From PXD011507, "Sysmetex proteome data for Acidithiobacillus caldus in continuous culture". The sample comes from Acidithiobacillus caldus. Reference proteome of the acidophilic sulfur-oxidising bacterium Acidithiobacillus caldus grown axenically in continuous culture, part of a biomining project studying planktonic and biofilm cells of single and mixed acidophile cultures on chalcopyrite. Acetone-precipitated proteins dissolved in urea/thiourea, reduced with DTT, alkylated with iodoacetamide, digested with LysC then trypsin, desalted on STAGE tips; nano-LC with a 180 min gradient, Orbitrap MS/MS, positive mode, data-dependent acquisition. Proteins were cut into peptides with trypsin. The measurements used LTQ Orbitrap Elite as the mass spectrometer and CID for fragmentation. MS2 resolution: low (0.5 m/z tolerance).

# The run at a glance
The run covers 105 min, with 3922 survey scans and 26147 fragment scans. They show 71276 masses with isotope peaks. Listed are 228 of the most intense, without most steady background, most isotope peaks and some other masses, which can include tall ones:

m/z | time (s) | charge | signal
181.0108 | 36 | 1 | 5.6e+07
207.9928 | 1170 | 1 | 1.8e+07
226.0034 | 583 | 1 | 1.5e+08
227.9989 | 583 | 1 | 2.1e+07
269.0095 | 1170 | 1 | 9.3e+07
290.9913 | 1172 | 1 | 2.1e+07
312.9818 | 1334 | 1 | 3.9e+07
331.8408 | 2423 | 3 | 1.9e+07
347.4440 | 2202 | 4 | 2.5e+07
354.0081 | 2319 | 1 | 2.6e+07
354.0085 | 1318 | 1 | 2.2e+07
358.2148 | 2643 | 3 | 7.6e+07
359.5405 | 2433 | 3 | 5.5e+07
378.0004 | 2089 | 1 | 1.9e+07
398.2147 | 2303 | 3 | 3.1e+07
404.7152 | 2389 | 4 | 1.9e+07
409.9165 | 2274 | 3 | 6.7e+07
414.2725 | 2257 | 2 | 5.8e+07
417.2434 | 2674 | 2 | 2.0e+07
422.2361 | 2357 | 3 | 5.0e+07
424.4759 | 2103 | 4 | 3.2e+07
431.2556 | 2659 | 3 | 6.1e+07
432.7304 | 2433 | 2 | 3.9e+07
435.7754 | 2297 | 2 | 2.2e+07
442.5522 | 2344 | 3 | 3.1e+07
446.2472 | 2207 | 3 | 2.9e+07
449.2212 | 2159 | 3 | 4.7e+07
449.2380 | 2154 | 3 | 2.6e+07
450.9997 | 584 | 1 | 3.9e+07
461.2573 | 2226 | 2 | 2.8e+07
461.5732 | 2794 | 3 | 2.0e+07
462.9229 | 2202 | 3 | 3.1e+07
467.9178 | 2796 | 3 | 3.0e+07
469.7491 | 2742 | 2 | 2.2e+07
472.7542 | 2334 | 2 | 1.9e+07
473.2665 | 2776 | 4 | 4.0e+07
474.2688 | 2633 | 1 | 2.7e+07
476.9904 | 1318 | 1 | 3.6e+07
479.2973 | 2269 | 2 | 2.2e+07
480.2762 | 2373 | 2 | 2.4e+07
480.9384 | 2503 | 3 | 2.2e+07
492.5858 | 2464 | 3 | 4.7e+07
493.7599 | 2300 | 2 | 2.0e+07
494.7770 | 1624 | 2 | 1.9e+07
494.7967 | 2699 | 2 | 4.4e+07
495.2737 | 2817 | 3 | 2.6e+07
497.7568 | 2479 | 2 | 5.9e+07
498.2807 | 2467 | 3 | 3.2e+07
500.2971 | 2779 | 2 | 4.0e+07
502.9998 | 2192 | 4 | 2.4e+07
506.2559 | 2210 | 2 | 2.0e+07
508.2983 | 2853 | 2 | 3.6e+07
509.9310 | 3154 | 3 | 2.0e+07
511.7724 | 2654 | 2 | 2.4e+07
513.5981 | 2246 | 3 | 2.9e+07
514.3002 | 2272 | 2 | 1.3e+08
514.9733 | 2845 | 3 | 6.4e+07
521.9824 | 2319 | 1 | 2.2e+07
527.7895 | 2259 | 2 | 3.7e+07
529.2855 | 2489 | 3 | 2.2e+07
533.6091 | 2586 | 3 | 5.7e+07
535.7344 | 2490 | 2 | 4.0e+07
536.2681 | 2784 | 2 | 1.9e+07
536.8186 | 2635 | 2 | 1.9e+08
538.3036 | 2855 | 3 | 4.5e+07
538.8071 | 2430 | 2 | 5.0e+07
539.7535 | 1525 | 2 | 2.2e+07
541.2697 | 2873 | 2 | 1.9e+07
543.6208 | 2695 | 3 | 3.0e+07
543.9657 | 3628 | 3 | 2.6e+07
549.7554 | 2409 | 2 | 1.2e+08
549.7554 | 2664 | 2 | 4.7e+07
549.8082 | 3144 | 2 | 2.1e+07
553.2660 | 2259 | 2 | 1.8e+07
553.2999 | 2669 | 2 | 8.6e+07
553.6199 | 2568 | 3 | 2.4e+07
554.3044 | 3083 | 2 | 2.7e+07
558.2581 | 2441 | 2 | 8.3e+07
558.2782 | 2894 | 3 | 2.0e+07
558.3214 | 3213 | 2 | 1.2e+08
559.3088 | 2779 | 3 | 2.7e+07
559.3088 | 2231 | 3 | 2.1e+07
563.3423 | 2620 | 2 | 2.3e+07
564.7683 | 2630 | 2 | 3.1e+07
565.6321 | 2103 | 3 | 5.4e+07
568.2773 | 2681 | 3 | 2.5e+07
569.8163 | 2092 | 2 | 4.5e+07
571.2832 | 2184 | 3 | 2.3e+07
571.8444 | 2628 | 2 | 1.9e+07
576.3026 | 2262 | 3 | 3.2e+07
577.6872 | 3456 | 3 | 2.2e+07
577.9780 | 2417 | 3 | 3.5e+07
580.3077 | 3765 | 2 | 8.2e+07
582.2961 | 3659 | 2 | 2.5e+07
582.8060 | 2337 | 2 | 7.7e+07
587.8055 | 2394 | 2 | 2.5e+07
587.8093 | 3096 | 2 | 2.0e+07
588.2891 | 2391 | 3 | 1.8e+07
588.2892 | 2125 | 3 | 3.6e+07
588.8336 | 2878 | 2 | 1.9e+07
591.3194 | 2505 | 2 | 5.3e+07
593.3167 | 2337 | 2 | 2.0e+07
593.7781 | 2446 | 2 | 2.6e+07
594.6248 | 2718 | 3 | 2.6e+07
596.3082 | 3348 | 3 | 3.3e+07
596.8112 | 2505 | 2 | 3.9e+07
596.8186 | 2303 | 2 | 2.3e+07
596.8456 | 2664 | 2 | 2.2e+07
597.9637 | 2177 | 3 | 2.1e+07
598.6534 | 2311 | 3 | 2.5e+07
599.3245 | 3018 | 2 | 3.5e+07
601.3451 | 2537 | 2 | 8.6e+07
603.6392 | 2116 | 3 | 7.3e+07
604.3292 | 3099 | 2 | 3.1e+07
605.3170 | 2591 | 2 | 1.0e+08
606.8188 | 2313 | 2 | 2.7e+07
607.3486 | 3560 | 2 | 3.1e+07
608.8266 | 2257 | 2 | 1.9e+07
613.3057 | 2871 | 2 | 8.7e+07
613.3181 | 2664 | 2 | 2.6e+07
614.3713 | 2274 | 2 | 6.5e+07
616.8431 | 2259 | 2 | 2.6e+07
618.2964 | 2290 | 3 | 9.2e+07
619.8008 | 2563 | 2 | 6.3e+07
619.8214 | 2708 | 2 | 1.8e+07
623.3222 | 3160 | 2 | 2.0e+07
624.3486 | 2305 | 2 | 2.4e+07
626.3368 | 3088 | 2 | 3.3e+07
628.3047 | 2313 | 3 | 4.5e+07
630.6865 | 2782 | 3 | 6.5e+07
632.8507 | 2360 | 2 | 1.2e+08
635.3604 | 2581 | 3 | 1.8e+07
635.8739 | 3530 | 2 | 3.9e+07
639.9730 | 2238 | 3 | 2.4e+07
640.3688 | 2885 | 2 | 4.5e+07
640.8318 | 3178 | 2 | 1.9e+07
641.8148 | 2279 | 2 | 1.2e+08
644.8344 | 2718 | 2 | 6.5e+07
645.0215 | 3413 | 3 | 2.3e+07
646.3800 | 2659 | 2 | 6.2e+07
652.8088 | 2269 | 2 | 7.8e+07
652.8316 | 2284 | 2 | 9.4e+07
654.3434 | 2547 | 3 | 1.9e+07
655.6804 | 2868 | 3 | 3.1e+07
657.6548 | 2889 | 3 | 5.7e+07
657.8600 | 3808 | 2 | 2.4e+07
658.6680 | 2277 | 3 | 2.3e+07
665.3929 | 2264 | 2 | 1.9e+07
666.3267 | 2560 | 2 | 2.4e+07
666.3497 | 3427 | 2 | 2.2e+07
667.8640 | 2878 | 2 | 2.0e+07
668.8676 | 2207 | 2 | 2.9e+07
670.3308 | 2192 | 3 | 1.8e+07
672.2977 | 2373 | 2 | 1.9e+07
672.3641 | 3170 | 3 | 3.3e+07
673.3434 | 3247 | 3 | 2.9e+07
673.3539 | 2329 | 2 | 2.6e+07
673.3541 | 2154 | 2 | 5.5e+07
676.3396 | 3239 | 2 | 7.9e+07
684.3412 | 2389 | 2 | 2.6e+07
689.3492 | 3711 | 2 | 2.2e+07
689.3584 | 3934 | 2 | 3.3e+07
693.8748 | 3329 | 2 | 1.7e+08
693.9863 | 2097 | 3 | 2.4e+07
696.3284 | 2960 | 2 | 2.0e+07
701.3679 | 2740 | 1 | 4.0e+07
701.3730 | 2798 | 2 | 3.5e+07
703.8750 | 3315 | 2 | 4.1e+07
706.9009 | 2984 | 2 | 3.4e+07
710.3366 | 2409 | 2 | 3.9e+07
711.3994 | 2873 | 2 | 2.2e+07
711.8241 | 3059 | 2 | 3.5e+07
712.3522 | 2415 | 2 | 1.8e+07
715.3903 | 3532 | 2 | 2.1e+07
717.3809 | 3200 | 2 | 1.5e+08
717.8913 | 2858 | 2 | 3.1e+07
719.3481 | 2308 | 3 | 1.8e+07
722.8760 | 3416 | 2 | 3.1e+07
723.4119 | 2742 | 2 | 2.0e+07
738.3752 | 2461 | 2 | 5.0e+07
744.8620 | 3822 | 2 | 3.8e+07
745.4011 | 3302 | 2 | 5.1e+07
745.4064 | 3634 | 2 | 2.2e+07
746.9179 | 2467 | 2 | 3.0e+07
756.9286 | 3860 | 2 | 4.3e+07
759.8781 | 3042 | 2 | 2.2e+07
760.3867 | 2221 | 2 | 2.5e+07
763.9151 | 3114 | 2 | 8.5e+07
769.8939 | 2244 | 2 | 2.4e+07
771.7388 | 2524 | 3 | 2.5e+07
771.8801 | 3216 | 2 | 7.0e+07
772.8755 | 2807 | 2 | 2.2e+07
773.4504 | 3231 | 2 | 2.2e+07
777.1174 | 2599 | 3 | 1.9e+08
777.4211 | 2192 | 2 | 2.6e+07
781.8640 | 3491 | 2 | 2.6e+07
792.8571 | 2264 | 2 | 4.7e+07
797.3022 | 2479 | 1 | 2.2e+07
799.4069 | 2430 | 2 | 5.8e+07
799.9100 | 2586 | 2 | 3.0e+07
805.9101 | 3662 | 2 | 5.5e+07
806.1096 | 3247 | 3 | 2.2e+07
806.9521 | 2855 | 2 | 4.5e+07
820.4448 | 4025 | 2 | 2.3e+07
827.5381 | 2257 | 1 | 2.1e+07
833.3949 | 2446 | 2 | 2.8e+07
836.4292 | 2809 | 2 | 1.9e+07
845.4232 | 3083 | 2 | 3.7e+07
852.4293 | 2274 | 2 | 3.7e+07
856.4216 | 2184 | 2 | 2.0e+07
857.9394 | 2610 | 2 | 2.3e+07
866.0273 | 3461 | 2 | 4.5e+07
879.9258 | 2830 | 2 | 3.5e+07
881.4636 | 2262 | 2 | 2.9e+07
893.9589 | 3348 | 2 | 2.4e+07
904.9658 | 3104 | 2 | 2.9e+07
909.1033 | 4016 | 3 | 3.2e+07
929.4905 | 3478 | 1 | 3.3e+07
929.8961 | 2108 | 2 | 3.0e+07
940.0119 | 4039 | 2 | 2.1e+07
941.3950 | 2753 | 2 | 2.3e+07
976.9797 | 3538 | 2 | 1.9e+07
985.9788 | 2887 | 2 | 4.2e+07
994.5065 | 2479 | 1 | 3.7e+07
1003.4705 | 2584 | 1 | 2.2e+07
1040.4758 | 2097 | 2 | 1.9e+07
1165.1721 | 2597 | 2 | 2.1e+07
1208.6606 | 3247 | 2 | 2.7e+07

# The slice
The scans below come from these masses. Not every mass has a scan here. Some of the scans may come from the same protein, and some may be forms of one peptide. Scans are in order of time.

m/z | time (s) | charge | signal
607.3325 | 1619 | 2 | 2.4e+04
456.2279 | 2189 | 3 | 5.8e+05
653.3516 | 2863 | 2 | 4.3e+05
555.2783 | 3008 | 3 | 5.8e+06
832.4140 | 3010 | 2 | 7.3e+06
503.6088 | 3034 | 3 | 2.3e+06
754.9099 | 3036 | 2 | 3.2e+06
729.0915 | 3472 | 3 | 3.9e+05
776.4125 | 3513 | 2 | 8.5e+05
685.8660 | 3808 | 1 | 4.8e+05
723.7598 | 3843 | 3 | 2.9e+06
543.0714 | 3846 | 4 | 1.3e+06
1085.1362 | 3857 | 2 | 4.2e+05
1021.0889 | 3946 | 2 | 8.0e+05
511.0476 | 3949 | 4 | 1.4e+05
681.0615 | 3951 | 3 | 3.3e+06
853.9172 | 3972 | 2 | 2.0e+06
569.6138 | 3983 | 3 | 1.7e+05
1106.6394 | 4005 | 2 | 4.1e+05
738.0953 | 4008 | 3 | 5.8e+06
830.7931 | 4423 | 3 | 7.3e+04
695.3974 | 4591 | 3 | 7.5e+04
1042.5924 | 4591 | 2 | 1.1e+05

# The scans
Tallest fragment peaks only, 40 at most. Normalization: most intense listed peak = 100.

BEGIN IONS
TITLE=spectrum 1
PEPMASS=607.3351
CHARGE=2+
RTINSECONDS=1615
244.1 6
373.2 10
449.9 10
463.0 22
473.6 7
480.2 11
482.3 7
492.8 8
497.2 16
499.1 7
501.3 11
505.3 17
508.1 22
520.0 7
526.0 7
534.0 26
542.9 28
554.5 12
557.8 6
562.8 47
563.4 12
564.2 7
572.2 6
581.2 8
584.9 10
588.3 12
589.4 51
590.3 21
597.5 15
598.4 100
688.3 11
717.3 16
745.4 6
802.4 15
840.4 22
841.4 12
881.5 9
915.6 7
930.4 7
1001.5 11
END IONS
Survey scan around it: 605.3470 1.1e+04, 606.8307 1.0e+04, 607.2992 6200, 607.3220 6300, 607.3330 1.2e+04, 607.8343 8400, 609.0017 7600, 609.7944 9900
What it could be:
1. LVANVQKQQDA | 99%
From: Glutaredoxin (BAE27_07800, A0A1E7YSS8)
Labelled peaks: b5-NH3+ = 480.2; b5+ = 497.2; y9++ = 501.3; b9++ = 505.3; b10++ = 562.8; y5-NH3+ = 572.2; y5+ = 589.4; y5+ M+1 = 590.3; p-H2O++ = 598.4; y6+ = 717.3; b8+ = 881.5; y8+ = 930.4; y9+ = 1001.5

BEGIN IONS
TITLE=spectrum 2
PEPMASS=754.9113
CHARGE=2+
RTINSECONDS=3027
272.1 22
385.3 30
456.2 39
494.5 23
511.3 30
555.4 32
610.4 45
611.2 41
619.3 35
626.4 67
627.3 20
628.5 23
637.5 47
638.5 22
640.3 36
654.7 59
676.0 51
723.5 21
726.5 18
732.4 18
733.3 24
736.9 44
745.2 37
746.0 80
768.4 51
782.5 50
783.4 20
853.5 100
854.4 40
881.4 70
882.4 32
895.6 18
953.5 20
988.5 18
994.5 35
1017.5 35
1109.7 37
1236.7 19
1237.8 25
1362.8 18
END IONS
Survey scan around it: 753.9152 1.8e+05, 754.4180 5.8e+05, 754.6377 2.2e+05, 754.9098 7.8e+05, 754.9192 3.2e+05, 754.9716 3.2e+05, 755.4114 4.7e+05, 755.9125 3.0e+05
What it could be:
1. ASIQDLIQEQVHK | 99%
From: Glutaredoxin (BAE27_07800, A0A1E7YSS8)
Labelled peaks: b3+ = 272.1; y4+ = 511.3; y9++ = 555.4; y10++ = 619.3; b6+ = 628.5; y5+ = 640.3; y11++ = 676.0; b7-H2O+ = 723.5; p-H2O++ = 746.0; y6+ = 768.4; y7+ = 881.4; y7+ M+1 = 882.4; y8+ = 994.5; y9+ = 1109.7; y10+ = 1237.8; b12+ = 1362.8

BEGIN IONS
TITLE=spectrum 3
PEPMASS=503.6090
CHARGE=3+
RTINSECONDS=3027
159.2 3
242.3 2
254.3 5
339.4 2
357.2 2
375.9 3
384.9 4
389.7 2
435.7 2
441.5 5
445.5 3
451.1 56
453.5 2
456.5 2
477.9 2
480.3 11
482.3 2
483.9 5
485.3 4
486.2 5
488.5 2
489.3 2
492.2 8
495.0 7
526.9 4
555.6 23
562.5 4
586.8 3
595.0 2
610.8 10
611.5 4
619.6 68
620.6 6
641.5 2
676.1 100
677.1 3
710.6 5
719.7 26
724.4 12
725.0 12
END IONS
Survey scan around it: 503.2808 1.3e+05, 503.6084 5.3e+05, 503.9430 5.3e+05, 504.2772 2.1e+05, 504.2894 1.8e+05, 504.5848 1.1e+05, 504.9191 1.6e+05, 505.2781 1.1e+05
Same neutral mass as scan 2, in a different charge state and at about the same time. Shared peaks include scan 2's y9++, y10++ and y11++.
What it could be:
1. ASIQDLIQEQVHK | 98%
From: Glutaredoxin (BAE27_07800, A0A1E7YSS8)
Labelled peaks: b2+ = 159.2; y6++ = 384.9; y11+++ = 451.1; y12+++ = 480.3; y9++ = 555.6; y10-H2O++ or y10-NH3++ = 610.8; y10++ = 619.6; y11++ = 676.1; y12++ = 719.7; b7-NH3+ = 724.4

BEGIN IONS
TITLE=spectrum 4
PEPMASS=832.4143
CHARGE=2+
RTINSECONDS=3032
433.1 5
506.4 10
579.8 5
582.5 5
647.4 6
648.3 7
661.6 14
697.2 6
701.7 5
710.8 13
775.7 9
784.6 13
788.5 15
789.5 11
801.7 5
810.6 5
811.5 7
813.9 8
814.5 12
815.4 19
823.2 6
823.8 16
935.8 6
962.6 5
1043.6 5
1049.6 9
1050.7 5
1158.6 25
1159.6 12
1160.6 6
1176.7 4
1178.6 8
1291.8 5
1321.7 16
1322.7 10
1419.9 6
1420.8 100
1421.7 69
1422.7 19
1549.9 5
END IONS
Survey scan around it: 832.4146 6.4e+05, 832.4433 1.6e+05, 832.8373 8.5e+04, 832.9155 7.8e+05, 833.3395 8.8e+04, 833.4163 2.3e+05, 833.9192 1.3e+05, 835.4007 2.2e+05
What it could be:
1. IMQLESHGFDYVKP | 99%
From: Uncharacterized protein (BAE27_10560, A0A1E7YLE7)
Labelled peaks: y4+ = 506.4; b10++ = 579.8; b11++ = 661.6; y12++ or b12++ = 710.8; a7+ = 811.5; p-H2O++ = 823.8; y8+ = 962.6; b9+ = 1043.6; y9+ = 1049.6; y9+ M+1 = 1050.7; b10+ = 1158.6; b10+ M+1 = 1159.6; y10+ = 1178.6; y11+ = 1291.8; b11+ = 1321.7; b11+ M+1 = 1322.7; y12+ = 1419.9; b12+ = 1420.8; b12+ M+1 = 1421.7

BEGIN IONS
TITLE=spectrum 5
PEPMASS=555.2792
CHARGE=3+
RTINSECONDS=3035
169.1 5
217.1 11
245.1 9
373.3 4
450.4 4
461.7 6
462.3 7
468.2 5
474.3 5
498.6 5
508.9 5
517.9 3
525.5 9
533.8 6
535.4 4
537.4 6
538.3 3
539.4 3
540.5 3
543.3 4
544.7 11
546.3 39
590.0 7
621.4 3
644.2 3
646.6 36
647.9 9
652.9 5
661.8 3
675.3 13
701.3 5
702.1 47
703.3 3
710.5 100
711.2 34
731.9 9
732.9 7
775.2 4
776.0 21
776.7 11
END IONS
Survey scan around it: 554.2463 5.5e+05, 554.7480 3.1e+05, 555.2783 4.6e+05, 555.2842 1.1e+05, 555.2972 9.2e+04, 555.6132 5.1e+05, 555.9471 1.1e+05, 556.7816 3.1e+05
What it could be:
1. IMQLESHGFDYVKP | 99%
From: Uncharacterized protein (BAE27_10560, A0A1E7YLE7)
Labelled peaks: a2+ = 217.1; b2+ = 245.1; b3+ = 373.3; y9++ = 525.5; y10++ = 590.0; y5+ = 621.4; y11++ = 646.6; y12++ = 710.5; b12++ = 711.2; y13++ = 776.0

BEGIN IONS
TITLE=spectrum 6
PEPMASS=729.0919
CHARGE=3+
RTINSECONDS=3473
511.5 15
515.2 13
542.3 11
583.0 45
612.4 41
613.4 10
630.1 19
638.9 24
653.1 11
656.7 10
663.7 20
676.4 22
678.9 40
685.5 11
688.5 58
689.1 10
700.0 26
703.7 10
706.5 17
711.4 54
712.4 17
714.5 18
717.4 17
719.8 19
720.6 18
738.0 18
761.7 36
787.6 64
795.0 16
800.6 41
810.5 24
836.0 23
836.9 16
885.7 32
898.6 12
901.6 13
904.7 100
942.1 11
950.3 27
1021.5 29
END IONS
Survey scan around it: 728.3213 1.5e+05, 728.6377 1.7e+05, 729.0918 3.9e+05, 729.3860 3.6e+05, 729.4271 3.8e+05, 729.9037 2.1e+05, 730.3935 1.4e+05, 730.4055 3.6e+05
What it could be:
1. KLGHM[+15.9949]PELVPSAVVVPAGIVR | 85%
From: Uncharacterized protein (BAE27_10560, A0A1E7YLE7)
Labelled peaks: b9++ = 511.5; y5+ = 515.2; y12++ = 583.0; y6+ = 612.4; y6+ M+1 = 613.4; b12++ = 638.9; b13++ = 688.5; y14++ = 689.1; y7+ = 711.4; y7+ M+1 = 712.4; b14++ = 738.0; b15++ = 787.6; y8+ = 810.5; b16++ = 836.0; b9+ = 1021.5

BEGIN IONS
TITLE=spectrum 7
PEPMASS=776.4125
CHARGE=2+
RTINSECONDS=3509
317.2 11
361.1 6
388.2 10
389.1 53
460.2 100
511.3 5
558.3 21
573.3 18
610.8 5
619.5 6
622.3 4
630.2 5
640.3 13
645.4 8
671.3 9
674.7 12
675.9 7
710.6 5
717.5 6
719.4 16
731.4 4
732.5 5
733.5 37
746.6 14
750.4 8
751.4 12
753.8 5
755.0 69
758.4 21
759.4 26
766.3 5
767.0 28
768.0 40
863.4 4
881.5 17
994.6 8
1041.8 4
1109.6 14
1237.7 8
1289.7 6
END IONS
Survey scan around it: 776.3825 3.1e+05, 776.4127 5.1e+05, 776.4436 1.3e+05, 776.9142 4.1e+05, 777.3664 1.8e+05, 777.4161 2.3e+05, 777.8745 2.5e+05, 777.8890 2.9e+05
Against scan 2, this peptide measures about 43.00 Da heavier. Recurring here: that scan's y4+, y5+, y7+, y8+, y9+, y10+ and y10++. Shifted by that mass: scan 2's b6+ to 671.3.
What it could be:
1. [+43.0058]-ASIQDLIQEQVHK | 85%
From: Glutaredoxin (BAE27_07800, A0A1E7YSS8)
Labelled peaks: y4+ = 511.3; b5+ = 558.3; y10++ = 619.5; y5-H2O+ = 622.3; y5+ = 640.3; b6+ = 671.3; y12-H2O++ = 710.6; y12++ = 719.4; y6-H2O+ = 750.4; y6-NH3+ = 751.4; b7-H2O+ = 766.3; y7-H2O+ = 863.4; y7+ = 881.5; y8+ = 994.6; y9+ = 1109.6; y10+ = 1237.7

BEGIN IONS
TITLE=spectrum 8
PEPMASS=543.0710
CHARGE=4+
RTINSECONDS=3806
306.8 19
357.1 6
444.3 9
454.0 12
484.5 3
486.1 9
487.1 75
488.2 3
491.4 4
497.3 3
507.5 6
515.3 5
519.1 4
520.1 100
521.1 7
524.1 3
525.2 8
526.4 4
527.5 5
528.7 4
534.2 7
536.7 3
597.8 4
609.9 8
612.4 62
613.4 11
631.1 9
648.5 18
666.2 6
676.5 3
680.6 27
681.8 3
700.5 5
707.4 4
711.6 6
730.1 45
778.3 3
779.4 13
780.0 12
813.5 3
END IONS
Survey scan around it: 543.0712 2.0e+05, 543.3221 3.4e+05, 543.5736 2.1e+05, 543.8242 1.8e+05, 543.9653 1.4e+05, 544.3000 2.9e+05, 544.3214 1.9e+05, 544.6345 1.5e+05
Compared with scan 6, this peptide measures about 16.00 Da lighter. Shared peaks include that scan's y5+, y6+ and y7+. Shifted by that mass, divided by the ion's charge: scan 6's b12++ to 631.1, b13++ to 680.6, b14++ to 730.1, b15++ to 779.4.
What it could be:
1. KLGHMPELVPSAVVVPAGIVR | 90%
From: Uncharacterized protein (BAE27_10560, A0A1E7YLE7)
Labelled peaks: y6++ = 306.8; y4+ = 444.3; b8++ or b13+++ = 454.0; b14+++ = 487.1; y5-H2O+ = 497.3; y5+ = 515.3; b15+++ = 520.1; y11++ = 534.2; y6+ = 612.4; y6+ M+1 = 613.4; b12++ = 631.1; b13++ = 680.6; y7+ = 711.6; b14++ = 730.1; b15++ = 779.4

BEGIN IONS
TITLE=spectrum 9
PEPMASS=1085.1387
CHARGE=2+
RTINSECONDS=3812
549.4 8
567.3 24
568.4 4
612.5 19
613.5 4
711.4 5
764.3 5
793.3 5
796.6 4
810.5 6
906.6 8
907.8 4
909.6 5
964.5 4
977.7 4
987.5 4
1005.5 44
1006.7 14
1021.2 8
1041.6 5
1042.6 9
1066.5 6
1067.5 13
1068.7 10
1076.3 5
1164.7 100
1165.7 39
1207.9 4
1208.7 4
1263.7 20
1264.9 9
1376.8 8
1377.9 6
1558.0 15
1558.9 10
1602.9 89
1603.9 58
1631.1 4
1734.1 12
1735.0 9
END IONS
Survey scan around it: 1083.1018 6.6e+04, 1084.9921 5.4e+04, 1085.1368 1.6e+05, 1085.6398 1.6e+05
Compared with scan 6, the neutral mass is about 15.99 Da lighter. Recurring here: scan 6's y6+, y7+ and y8+. Moved by the same mass: scan 6's b9+ to 1005.5.
What it could be:
1. KLGHMPELVPSAVVVPAGIVR | 99%
From: Uncharacterized protein (BAE27_10560, A0A1E7YLE7)
Labelled peaks: b5-H2O+ = 549.4; b5+ = 567.3; b5+ M+1 = 568.4; y6+ = 612.5; y6+ M+1 = 613.5; y7+ = 711.4; b7+ = 793.3; y8+ = 810.5; b8+ = 906.6; b8+ M+1 = 907.8; y9+ = 909.6; y19++ = 964.5; a9+ = 977.7; b9-H2O+ = 987.5; b9+ = 1005.5; b9+ M+1 = 1006.7; y20++ = 1021.2; y11+ = 1067.5; y11+ M+1 = 1068.7; p-H2O++ = 1076.3; y12+ = 1164.7; y12+ M+1 = 1165.7; y13+ = 1263.7; y13+ M+1 = 1264.9; y14+ = 1376.8; y14+ M+1 = 1377.9; b15+ = 1558.0; b15+ M+1 = 1558.9; y16+ = 1602.9; y16+ M+1 = 1603.9; y17+ = 1734.1; y17+ M+1 = 1735.0

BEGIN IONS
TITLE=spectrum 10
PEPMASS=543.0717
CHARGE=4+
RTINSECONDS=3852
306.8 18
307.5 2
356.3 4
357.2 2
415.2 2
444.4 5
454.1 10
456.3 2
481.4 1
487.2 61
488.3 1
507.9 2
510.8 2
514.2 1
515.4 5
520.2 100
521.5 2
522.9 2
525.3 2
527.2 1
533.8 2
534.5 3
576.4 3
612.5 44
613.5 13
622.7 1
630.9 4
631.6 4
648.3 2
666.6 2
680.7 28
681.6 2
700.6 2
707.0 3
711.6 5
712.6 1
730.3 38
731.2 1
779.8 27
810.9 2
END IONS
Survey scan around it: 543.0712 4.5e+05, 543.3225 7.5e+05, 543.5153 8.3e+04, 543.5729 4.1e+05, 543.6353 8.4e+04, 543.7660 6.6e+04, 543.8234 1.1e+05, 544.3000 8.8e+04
Same precursor as scan 8. Recurring here: scan 8's b15++, b15+++, y4+, y5+, y6+, y6++, y7+ and y11++.
What it could be:
1. KLGHMPELVPSAVVVPAGIVR | 90%
From: Uncharacterized protein (BAE27_10560, A0A1E7YLE7)
Labelled peaks: y6++ = 306.8; y7++ = 356.3; y4+ = 444.4; b8++ or b13+++ = 454.1; b14+++ = 487.2; y5+ = 515.4; b15+++ = 520.2; y11++ = 534.5; y6+ = 612.5; y6+ M+1 = 613.5; b12++ = 630.9; b13++ = 680.7; y7+ = 711.6; y7+ M+1 = 712.6; b14++ = 730.3; b15++ = 779.8

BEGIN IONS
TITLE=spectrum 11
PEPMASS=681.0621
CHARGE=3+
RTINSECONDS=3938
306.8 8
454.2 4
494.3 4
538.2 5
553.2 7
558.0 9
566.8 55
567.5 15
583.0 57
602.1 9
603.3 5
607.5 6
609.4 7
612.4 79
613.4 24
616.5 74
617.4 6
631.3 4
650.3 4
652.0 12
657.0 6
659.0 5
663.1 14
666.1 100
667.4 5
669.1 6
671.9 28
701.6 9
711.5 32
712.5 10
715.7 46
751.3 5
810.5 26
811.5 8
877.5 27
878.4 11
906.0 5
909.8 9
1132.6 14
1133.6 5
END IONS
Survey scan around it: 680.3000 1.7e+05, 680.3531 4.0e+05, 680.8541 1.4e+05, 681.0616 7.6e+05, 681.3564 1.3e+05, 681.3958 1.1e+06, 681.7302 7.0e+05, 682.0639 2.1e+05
Compared with scan 8, this peptide measures about 128.09 Da lighter. Recurring here: that scan's y6+, y6++ and y7+. Moved by the same mass, divided by the ion's charge: that scan's b12++ to 566.8 (b11++ here), b13++ to 616.5 (b12++ here), b14++ to 666.1 (b13++ here), b15++ to 715.7 (b14++ here).
What it could be:
1. LGHMPELVPSAVVVPAGIVR | 90%
From: Uncharacterized protein (BAE27_10560, A0A1E7YLE7)
Labelled peaks: y6++ = 306.8; b11-H2O++ = 558.0; b11++ = 566.8; y12++ = 583.0; b12-H2O++ = 607.5; y6+ = 612.4; y6+ M+1 = 613.4; b12++ = 616.5; b13-H2O++ = 657.0; b13++ = 666.1; y7+ = 711.5; y7+ M+1 = 712.5; b14++ = 715.7; y8+ = 810.5; y8+ M+1 = 811.5; b8+ = 877.5; b8+ M+1 = 878.4; y9+ = 909.8; b11+ = 1132.6; b11+ M+1 = 1133.6

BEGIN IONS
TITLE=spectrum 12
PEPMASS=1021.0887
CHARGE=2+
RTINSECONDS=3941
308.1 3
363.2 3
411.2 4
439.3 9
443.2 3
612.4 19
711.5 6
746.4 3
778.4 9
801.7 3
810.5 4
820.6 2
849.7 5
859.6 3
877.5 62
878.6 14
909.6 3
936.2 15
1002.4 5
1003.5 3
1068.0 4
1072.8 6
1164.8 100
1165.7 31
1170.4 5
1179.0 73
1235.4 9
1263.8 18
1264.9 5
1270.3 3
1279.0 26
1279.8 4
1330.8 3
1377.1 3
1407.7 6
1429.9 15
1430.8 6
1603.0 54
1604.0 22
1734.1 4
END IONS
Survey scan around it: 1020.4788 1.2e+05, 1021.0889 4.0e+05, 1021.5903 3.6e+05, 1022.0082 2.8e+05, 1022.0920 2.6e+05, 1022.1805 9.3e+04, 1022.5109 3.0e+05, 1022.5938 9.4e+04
The same neutral mass as scan 11, in a different charge state and at about the same time. Recurring here: scan 11's b8+, y6+, y7+, y8+ and y9+.
What it could be:
1. LGHMPELVPSAVVVPAGIVR | 99%
From: Uncharacterized protein (BAE27_10560, A0A1E7YLE7)
Labelled peaks: b3+ = 308.1; a4+ = 411.2; b4+ = 439.3; y6+ = 612.4; y7+ = 711.5; b7+ = 778.4; y8+ = 810.5; b8-H2O+ = 859.6; b8+ = 877.5; b8+ M+1 = 878.6; y9+ = 909.6; y18++ = 936.2; y12+ = 1164.8; y12+ M+1 = 1165.7; y13+ = 1263.8; y13+ M+1 = 1264.9; b13+ = 1330.8; b14+ = 1429.9; b14+ M+1 = 1430.8; y16+ = 1603.0; y16+ M+1 = 1604.0; y17+ = 1734.1

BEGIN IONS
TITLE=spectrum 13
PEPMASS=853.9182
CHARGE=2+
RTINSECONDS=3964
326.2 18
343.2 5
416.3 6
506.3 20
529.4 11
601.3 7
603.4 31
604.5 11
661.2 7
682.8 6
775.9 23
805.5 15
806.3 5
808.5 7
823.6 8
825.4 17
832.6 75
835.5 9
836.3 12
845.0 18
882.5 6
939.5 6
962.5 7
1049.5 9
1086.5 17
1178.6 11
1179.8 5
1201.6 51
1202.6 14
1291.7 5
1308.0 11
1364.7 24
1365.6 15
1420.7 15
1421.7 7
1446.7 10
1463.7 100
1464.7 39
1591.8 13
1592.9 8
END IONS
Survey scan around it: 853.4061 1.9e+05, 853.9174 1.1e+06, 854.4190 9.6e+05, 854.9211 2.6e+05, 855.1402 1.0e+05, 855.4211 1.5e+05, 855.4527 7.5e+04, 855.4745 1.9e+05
Relative to scan 4, this peptide measures about 43.01 Da heavier. Shared peaks include scan 4's y4+, y8+, y9+, y10+ and y11+. Shifted by that mass, divided by the ion's charge: that scan's b9+ to 1086.5, b10+ to 1201.6, b10++ to 601.3, b11+ to 1364.7, b11++ to 682.8.
What it could be:
1. [+43.0058]-IMQLESHGFDYVKP | 90%
From: Uncharacterized protein (BAE27_10560, A0A1E7YLE7)
Labelled peaks: y3-NH3+ = 326.2; y3+ = 343.2; b3+ = 416.3; y4+ = 506.3; b4+ = 529.4; b10++ = 601.3; y5-H2O+ = 603.4; y5-H2O+ M+1 = 604.5; b11++ = 682.8; y13++ = 775.9; y7-NH3+ = 808.5; y7+ = 825.4; p-H2O++ = 845.0; b7+ = 882.5; b8+ = 939.5; y8+ = 962.5; y9+ = 1049.5; b9+ = 1086.5; y10+ = 1178.6; b10+ = 1201.6; b10+ M+1 = 1202.6; y11+ = 1291.7; b11+ = 1364.7; b11+ M+1 = 1365.6; b12-NH3+ = 1446.7; b12+ = 1463.7; b12+ M+1 = 1464.7; b13+ = 1591.8; b13+ M+1 = 1592.9

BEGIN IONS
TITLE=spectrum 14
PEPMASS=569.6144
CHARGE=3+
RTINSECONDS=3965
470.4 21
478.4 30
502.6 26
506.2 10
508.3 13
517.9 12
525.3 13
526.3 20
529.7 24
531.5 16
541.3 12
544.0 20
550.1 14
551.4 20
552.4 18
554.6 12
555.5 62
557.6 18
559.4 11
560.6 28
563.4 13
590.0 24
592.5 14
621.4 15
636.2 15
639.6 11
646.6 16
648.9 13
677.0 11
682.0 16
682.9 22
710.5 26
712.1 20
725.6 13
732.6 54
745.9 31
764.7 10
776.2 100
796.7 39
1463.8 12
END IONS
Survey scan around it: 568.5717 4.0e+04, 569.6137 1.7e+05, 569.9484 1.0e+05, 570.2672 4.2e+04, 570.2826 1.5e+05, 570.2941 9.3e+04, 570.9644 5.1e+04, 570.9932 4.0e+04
Same neutral mass as scan 13, at another charge and at about the same time. Shared peaks include that scan's b11++, b12+, y4+ and y13++.
What it could be:
1. [+43.0058]-IMQLESHGFDYVKP | 85%
From: Uncharacterized protein (BAE27_10560, A0A1E7YLE7)
Labelled peaks: b8++ = 470.4; y4+ = 506.2; y13+++ = 517.9; y9++ = 525.3; b13+++ = 531.5; b9++ = 544.0; y10++ = 590.0; b10-H2O++ = 592.5; y5+ = 621.4; y11++ = 646.6; b11++ = 682.9; y12++ = 710.5; b12++ = 732.6; y13++ = 776.2; b13++ = 796.7; b12+ = 1463.8

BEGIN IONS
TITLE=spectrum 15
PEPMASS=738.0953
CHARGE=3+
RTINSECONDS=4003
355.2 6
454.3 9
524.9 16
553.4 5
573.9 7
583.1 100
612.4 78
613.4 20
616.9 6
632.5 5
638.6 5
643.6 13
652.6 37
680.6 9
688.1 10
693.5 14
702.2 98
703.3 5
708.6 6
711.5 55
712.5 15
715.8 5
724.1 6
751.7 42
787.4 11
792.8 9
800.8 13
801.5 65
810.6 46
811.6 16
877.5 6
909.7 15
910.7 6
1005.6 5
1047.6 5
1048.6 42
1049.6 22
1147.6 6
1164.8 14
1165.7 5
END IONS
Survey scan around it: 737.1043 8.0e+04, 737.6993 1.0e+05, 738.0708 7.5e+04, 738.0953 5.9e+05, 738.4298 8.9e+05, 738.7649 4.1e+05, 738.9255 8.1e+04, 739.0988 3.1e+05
What it could be:
1. [+43.0058]-KLGHMPELVPSAVVVPAGIVR | 30%
From: Uncharacterized protein (BAE27_10560, A0A1E7YLE7), if the peptide is right
Labelled peaks: b9++ = 524.9; y12++ = 583.1; y6+ = 612.4; y6+ M+1 = 613.4; b11++ = 616.9; y13++ = 632.5; b12-H2O++ or y19+++ = 643.6; b12++ = 652.6; b13++ = 702.2; y7+ = 711.5; y7+ M+1 = 712.5; b14++ = 751.7; b15++ = 800.8; y8+ = 810.6; y8+ M+1 = 811.6; y9+ = 909.7; y9+ M+1 = 910.7; b9+ = 1048.6; b9+ M+1 = 1049.6; y12+ = 1164.8; y12+ M+1 = 1165.7

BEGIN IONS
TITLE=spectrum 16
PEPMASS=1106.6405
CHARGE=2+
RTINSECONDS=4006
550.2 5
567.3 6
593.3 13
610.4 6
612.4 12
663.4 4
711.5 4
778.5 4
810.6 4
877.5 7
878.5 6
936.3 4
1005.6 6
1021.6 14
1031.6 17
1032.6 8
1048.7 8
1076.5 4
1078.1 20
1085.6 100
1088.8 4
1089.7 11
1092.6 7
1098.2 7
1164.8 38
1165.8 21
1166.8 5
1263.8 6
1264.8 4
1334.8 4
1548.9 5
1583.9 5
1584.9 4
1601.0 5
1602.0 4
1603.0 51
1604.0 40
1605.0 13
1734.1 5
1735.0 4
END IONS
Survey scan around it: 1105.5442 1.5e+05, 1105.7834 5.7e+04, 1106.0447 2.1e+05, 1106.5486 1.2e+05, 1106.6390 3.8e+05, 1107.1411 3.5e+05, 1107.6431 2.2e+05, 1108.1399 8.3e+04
What it could be:
1. [+43.0058]-KLGHMPELVPSAVVVPAGIVR | 30%
2. K[+43.0058]LGHMPELVPSAVVVPAGIVR | 5%
Positional isomers that this scan does not fully resolve.
From: Uncharacterized protein (BAE27_10560, A0A1E7YLE7), if the peptide is right
Labelled peaks, taking the likeliest candidate: b5-NH3+ = 593.3; b5+ = 610.4; y6+ = 612.4; y7+ = 711.5; y8+ = 810.6; y18++ = 936.3; b9-NH3+ = 1031.6; b9-NH3+ M+1 = 1032.6; b9+ = 1048.7; y12+ = 1164.8; y12+ M+1 = 1165.8; y13+ = 1263.8; y13+ M+1 = 1264.8; b15-NH3+ = 1583.9; b15-NH3+ M+1 = 1584.9; b15+ = 1601.0; b15+ M+1 = 1602.0; y16+ = 1603.0; y16+ M+1 = 1604.0; y17+ = 1734.1; y17+ M+1 = 1735.0

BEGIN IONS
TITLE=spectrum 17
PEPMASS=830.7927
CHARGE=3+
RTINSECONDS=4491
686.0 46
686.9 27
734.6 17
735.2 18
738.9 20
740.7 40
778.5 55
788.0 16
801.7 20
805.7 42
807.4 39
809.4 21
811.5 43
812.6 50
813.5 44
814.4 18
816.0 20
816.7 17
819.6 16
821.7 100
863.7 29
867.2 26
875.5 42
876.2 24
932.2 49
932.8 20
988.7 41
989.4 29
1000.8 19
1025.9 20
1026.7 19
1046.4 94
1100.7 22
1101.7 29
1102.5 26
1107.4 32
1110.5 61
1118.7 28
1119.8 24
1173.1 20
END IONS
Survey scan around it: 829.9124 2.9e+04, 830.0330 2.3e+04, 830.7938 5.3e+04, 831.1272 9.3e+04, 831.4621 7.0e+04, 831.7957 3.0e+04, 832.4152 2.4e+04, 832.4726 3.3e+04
Compared with scan 3, this peptide measures about 981.55 Da heavier. Moved by the same mass, divided by the ion's charge: that scan's y6++ to 875.5 (y14++ here), y9++ to 1046.4 (y17++ here), y10++ to 1110.5 (y18++ here), y12+++ to 807.4 (y20+++ here).
What it could be:
1. ASIQDLIQEQVHKHPIVLYMK | 99%
From: Glutaredoxin (BAE27_07800, A0A1E7YSS8)
Labelled peaks: y18+++ = 740.7; y20+++ = 807.4; y13++ = 811.5; y14++ = 875.5; y15++ = 932.2; y16++ = 988.7; y8+ = 1000.8; b18++ = 1025.9; y17++ = 1046.4; b19++ = 1107.4; y18++ = 1110.5; b20++ = 1173.1

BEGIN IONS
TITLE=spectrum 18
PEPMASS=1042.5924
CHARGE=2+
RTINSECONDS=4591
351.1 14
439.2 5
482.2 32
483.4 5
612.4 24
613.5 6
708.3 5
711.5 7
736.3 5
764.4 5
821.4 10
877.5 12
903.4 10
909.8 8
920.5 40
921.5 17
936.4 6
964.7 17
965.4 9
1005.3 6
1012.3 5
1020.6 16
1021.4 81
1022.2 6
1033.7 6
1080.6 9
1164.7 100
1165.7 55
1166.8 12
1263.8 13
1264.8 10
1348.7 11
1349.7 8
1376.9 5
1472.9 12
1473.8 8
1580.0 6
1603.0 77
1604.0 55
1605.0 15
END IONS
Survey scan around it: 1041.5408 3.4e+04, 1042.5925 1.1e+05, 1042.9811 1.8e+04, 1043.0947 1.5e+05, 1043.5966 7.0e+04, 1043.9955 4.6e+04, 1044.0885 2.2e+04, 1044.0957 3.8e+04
Compared with scan 11, this peptide measures about 43.01 Da heavier. The peaks in common include scan 11's y6+ and y7+. Shifted by that mass: scan 11's b8+ to 920.5.
What it could be:
1. [+43.0058]-LGHMPELVPSAVVVPAGIVR | 85%
From: Uncharacterized protein (BAE27_10560, A0A1E7YLE7)
Labelled peaks: b3+ = 351.1; b4+ = 482.2; b4+ M+1 = 483.4; y6+ = 612.4; y6+ M+1 = 613.5; b6+ = 708.3; y7+ = 711.5; b7+ = 821.4; b8-NH3+ = 903.4; b8+ = 920.5; b8+ M+1 = 921.5; y18++ = 936.4; y19++ = 964.7; p-H2O++ = 1033.7; y12+ = 1164.7; y12+ M+1 = 1165.7; y13+ = 1263.8; y13+ M+1 = 1264.8; y14+ = 1376.9; b14+ = 1472.9; b14+ M+1 = 1473.8; y16+ = 1603.0; y16+ M+1 = 1604.0

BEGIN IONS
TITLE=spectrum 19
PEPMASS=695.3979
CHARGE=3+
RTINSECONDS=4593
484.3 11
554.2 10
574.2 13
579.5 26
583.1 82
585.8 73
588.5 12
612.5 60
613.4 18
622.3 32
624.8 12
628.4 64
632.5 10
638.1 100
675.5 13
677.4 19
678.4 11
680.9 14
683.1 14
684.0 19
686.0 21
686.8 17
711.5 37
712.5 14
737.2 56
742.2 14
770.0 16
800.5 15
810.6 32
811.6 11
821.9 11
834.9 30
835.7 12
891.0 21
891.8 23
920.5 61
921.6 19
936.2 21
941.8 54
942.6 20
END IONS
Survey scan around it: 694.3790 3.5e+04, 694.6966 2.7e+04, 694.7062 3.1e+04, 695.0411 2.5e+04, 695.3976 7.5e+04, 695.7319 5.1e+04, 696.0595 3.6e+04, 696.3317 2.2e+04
What it could be:
1. [+43.0058]-LGHMPELVPSAVVVPAGIVR | 35%
From: Uncharacterized protein (BAE27_10560, A0A1E7YLE7), if the peptide is right
Labelled peaks: b11-H2O++ or b5+ = 579.5; y12++ = 583.1; b11++ = 588.5; y6+ = 612.5; y6+ M+1 = 613.4; y13++ = 632.5; b12++ = 638.1; y7+ = 711.5; y7+ M+1 = 712.5; b14++ = 737.2; y8+ = 810.6; y8+ M+1 = 811.6; b8+ = 920.5; b8+ M+1 = 921.6; y18++ = 936.2

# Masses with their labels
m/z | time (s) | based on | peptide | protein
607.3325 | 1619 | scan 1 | LVANVQKQQDA | Glutaredoxin (A0A1E7YSS8)
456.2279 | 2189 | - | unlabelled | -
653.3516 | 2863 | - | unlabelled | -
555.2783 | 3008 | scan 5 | IMQLESHGFDYVKP | Uncharacterized protein (A0A1E7YLE7)
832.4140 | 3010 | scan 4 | IMQLESHGFDYVKP | Uncharacterized protein (A0A1E7YLE7)
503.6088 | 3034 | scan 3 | ASIQDLIQEQVHK | Glutaredoxin (A0A1E7YSS8)
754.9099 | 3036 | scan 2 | ASIQDLIQEQVHK | Glutaredoxin (A0A1E7YSS8)
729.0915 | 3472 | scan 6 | KLGHM[+15.9949]PELVPSAVVVPAGIVR | Uncharacterized protein (A0A1E7YLE7)
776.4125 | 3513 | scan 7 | [+43.0058]-ASIQDLIQEQVHK | Glutaredoxin (A0A1E7YSS8)
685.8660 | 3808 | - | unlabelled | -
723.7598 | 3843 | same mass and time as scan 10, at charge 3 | KLGHMPELVPSAVVVPAGIVR | Uncharacterized protein (A0A1E7YLE7)
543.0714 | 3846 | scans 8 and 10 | KLGHMPELVPSAVVVPAGIVR | Uncharacterized protein (A0A1E7YLE7)
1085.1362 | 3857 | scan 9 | KLGHMPELVPSAVVVPAGIVR | Uncharacterized protein (A0A1E7YLE7)
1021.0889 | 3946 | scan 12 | LGHMPELVPSAVVVPAGIVR | Uncharacterized protein (A0A1E7YLE7)
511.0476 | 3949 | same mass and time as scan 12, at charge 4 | LGHMPELVPSAVVVPAGIVR | Uncharacterized protein (A0A1E7YLE7)
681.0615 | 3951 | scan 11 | LGHMPELVPSAVVVPAGIVR | Uncharacterized protein (A0A1E7YLE7)
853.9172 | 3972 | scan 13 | [+43.0058]-IMQLESHGFDYVKP | Uncharacterized protein (A0A1E7YLE7)
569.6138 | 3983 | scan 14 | [+43.0058]-IMQLESHGFDYVKP | Uncharacterized protein (A0A1E7YLE7)
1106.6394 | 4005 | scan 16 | [+43.0058]-KLGHMPELVPSAVVVPAGIVR (only a guess) | Uncharacterized protein (A0A1E7YLE7), if the peptide is right
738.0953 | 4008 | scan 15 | [+43.0058]-KLGHMPELVPSAVVVPAGIVR (only a guess) | Uncharacterized protein (A0A1E7YLE7), if the peptide is right
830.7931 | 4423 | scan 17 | ASIQDLIQEQVHKHPIVLYMK | Glutaredoxin (A0A1E7YSS8)
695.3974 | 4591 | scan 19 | [+43.0058]-LGHMPELVPSAVVVPAGIVR (only a guess) | Uncharacterized protein (A0A1E7YLE7), if the peptide is right
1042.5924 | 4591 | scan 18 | [+43.0058]-LGHMPELVPSAVVVPAGIVR | Uncharacterized protein (A0A1E7YLE7)

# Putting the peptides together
- Scans 1, 2, 3, 7 and 17: 3 peptides of Glutaredoxin (BAE27_07800, A0A1E7YSS8). These scans cover residues 2-22 and 100-110 of its 110 residues.
- Scans 4, 5, 6, 8, 9, 10, 11, 12, 13, 14 and 18: 3 peptides of Uncharacterized protein (BAE27_10560, A0A1E7YLE7). These scans cover residues 124-158 of its 158 residues. Scans 15, 16 and 19 may belong here too.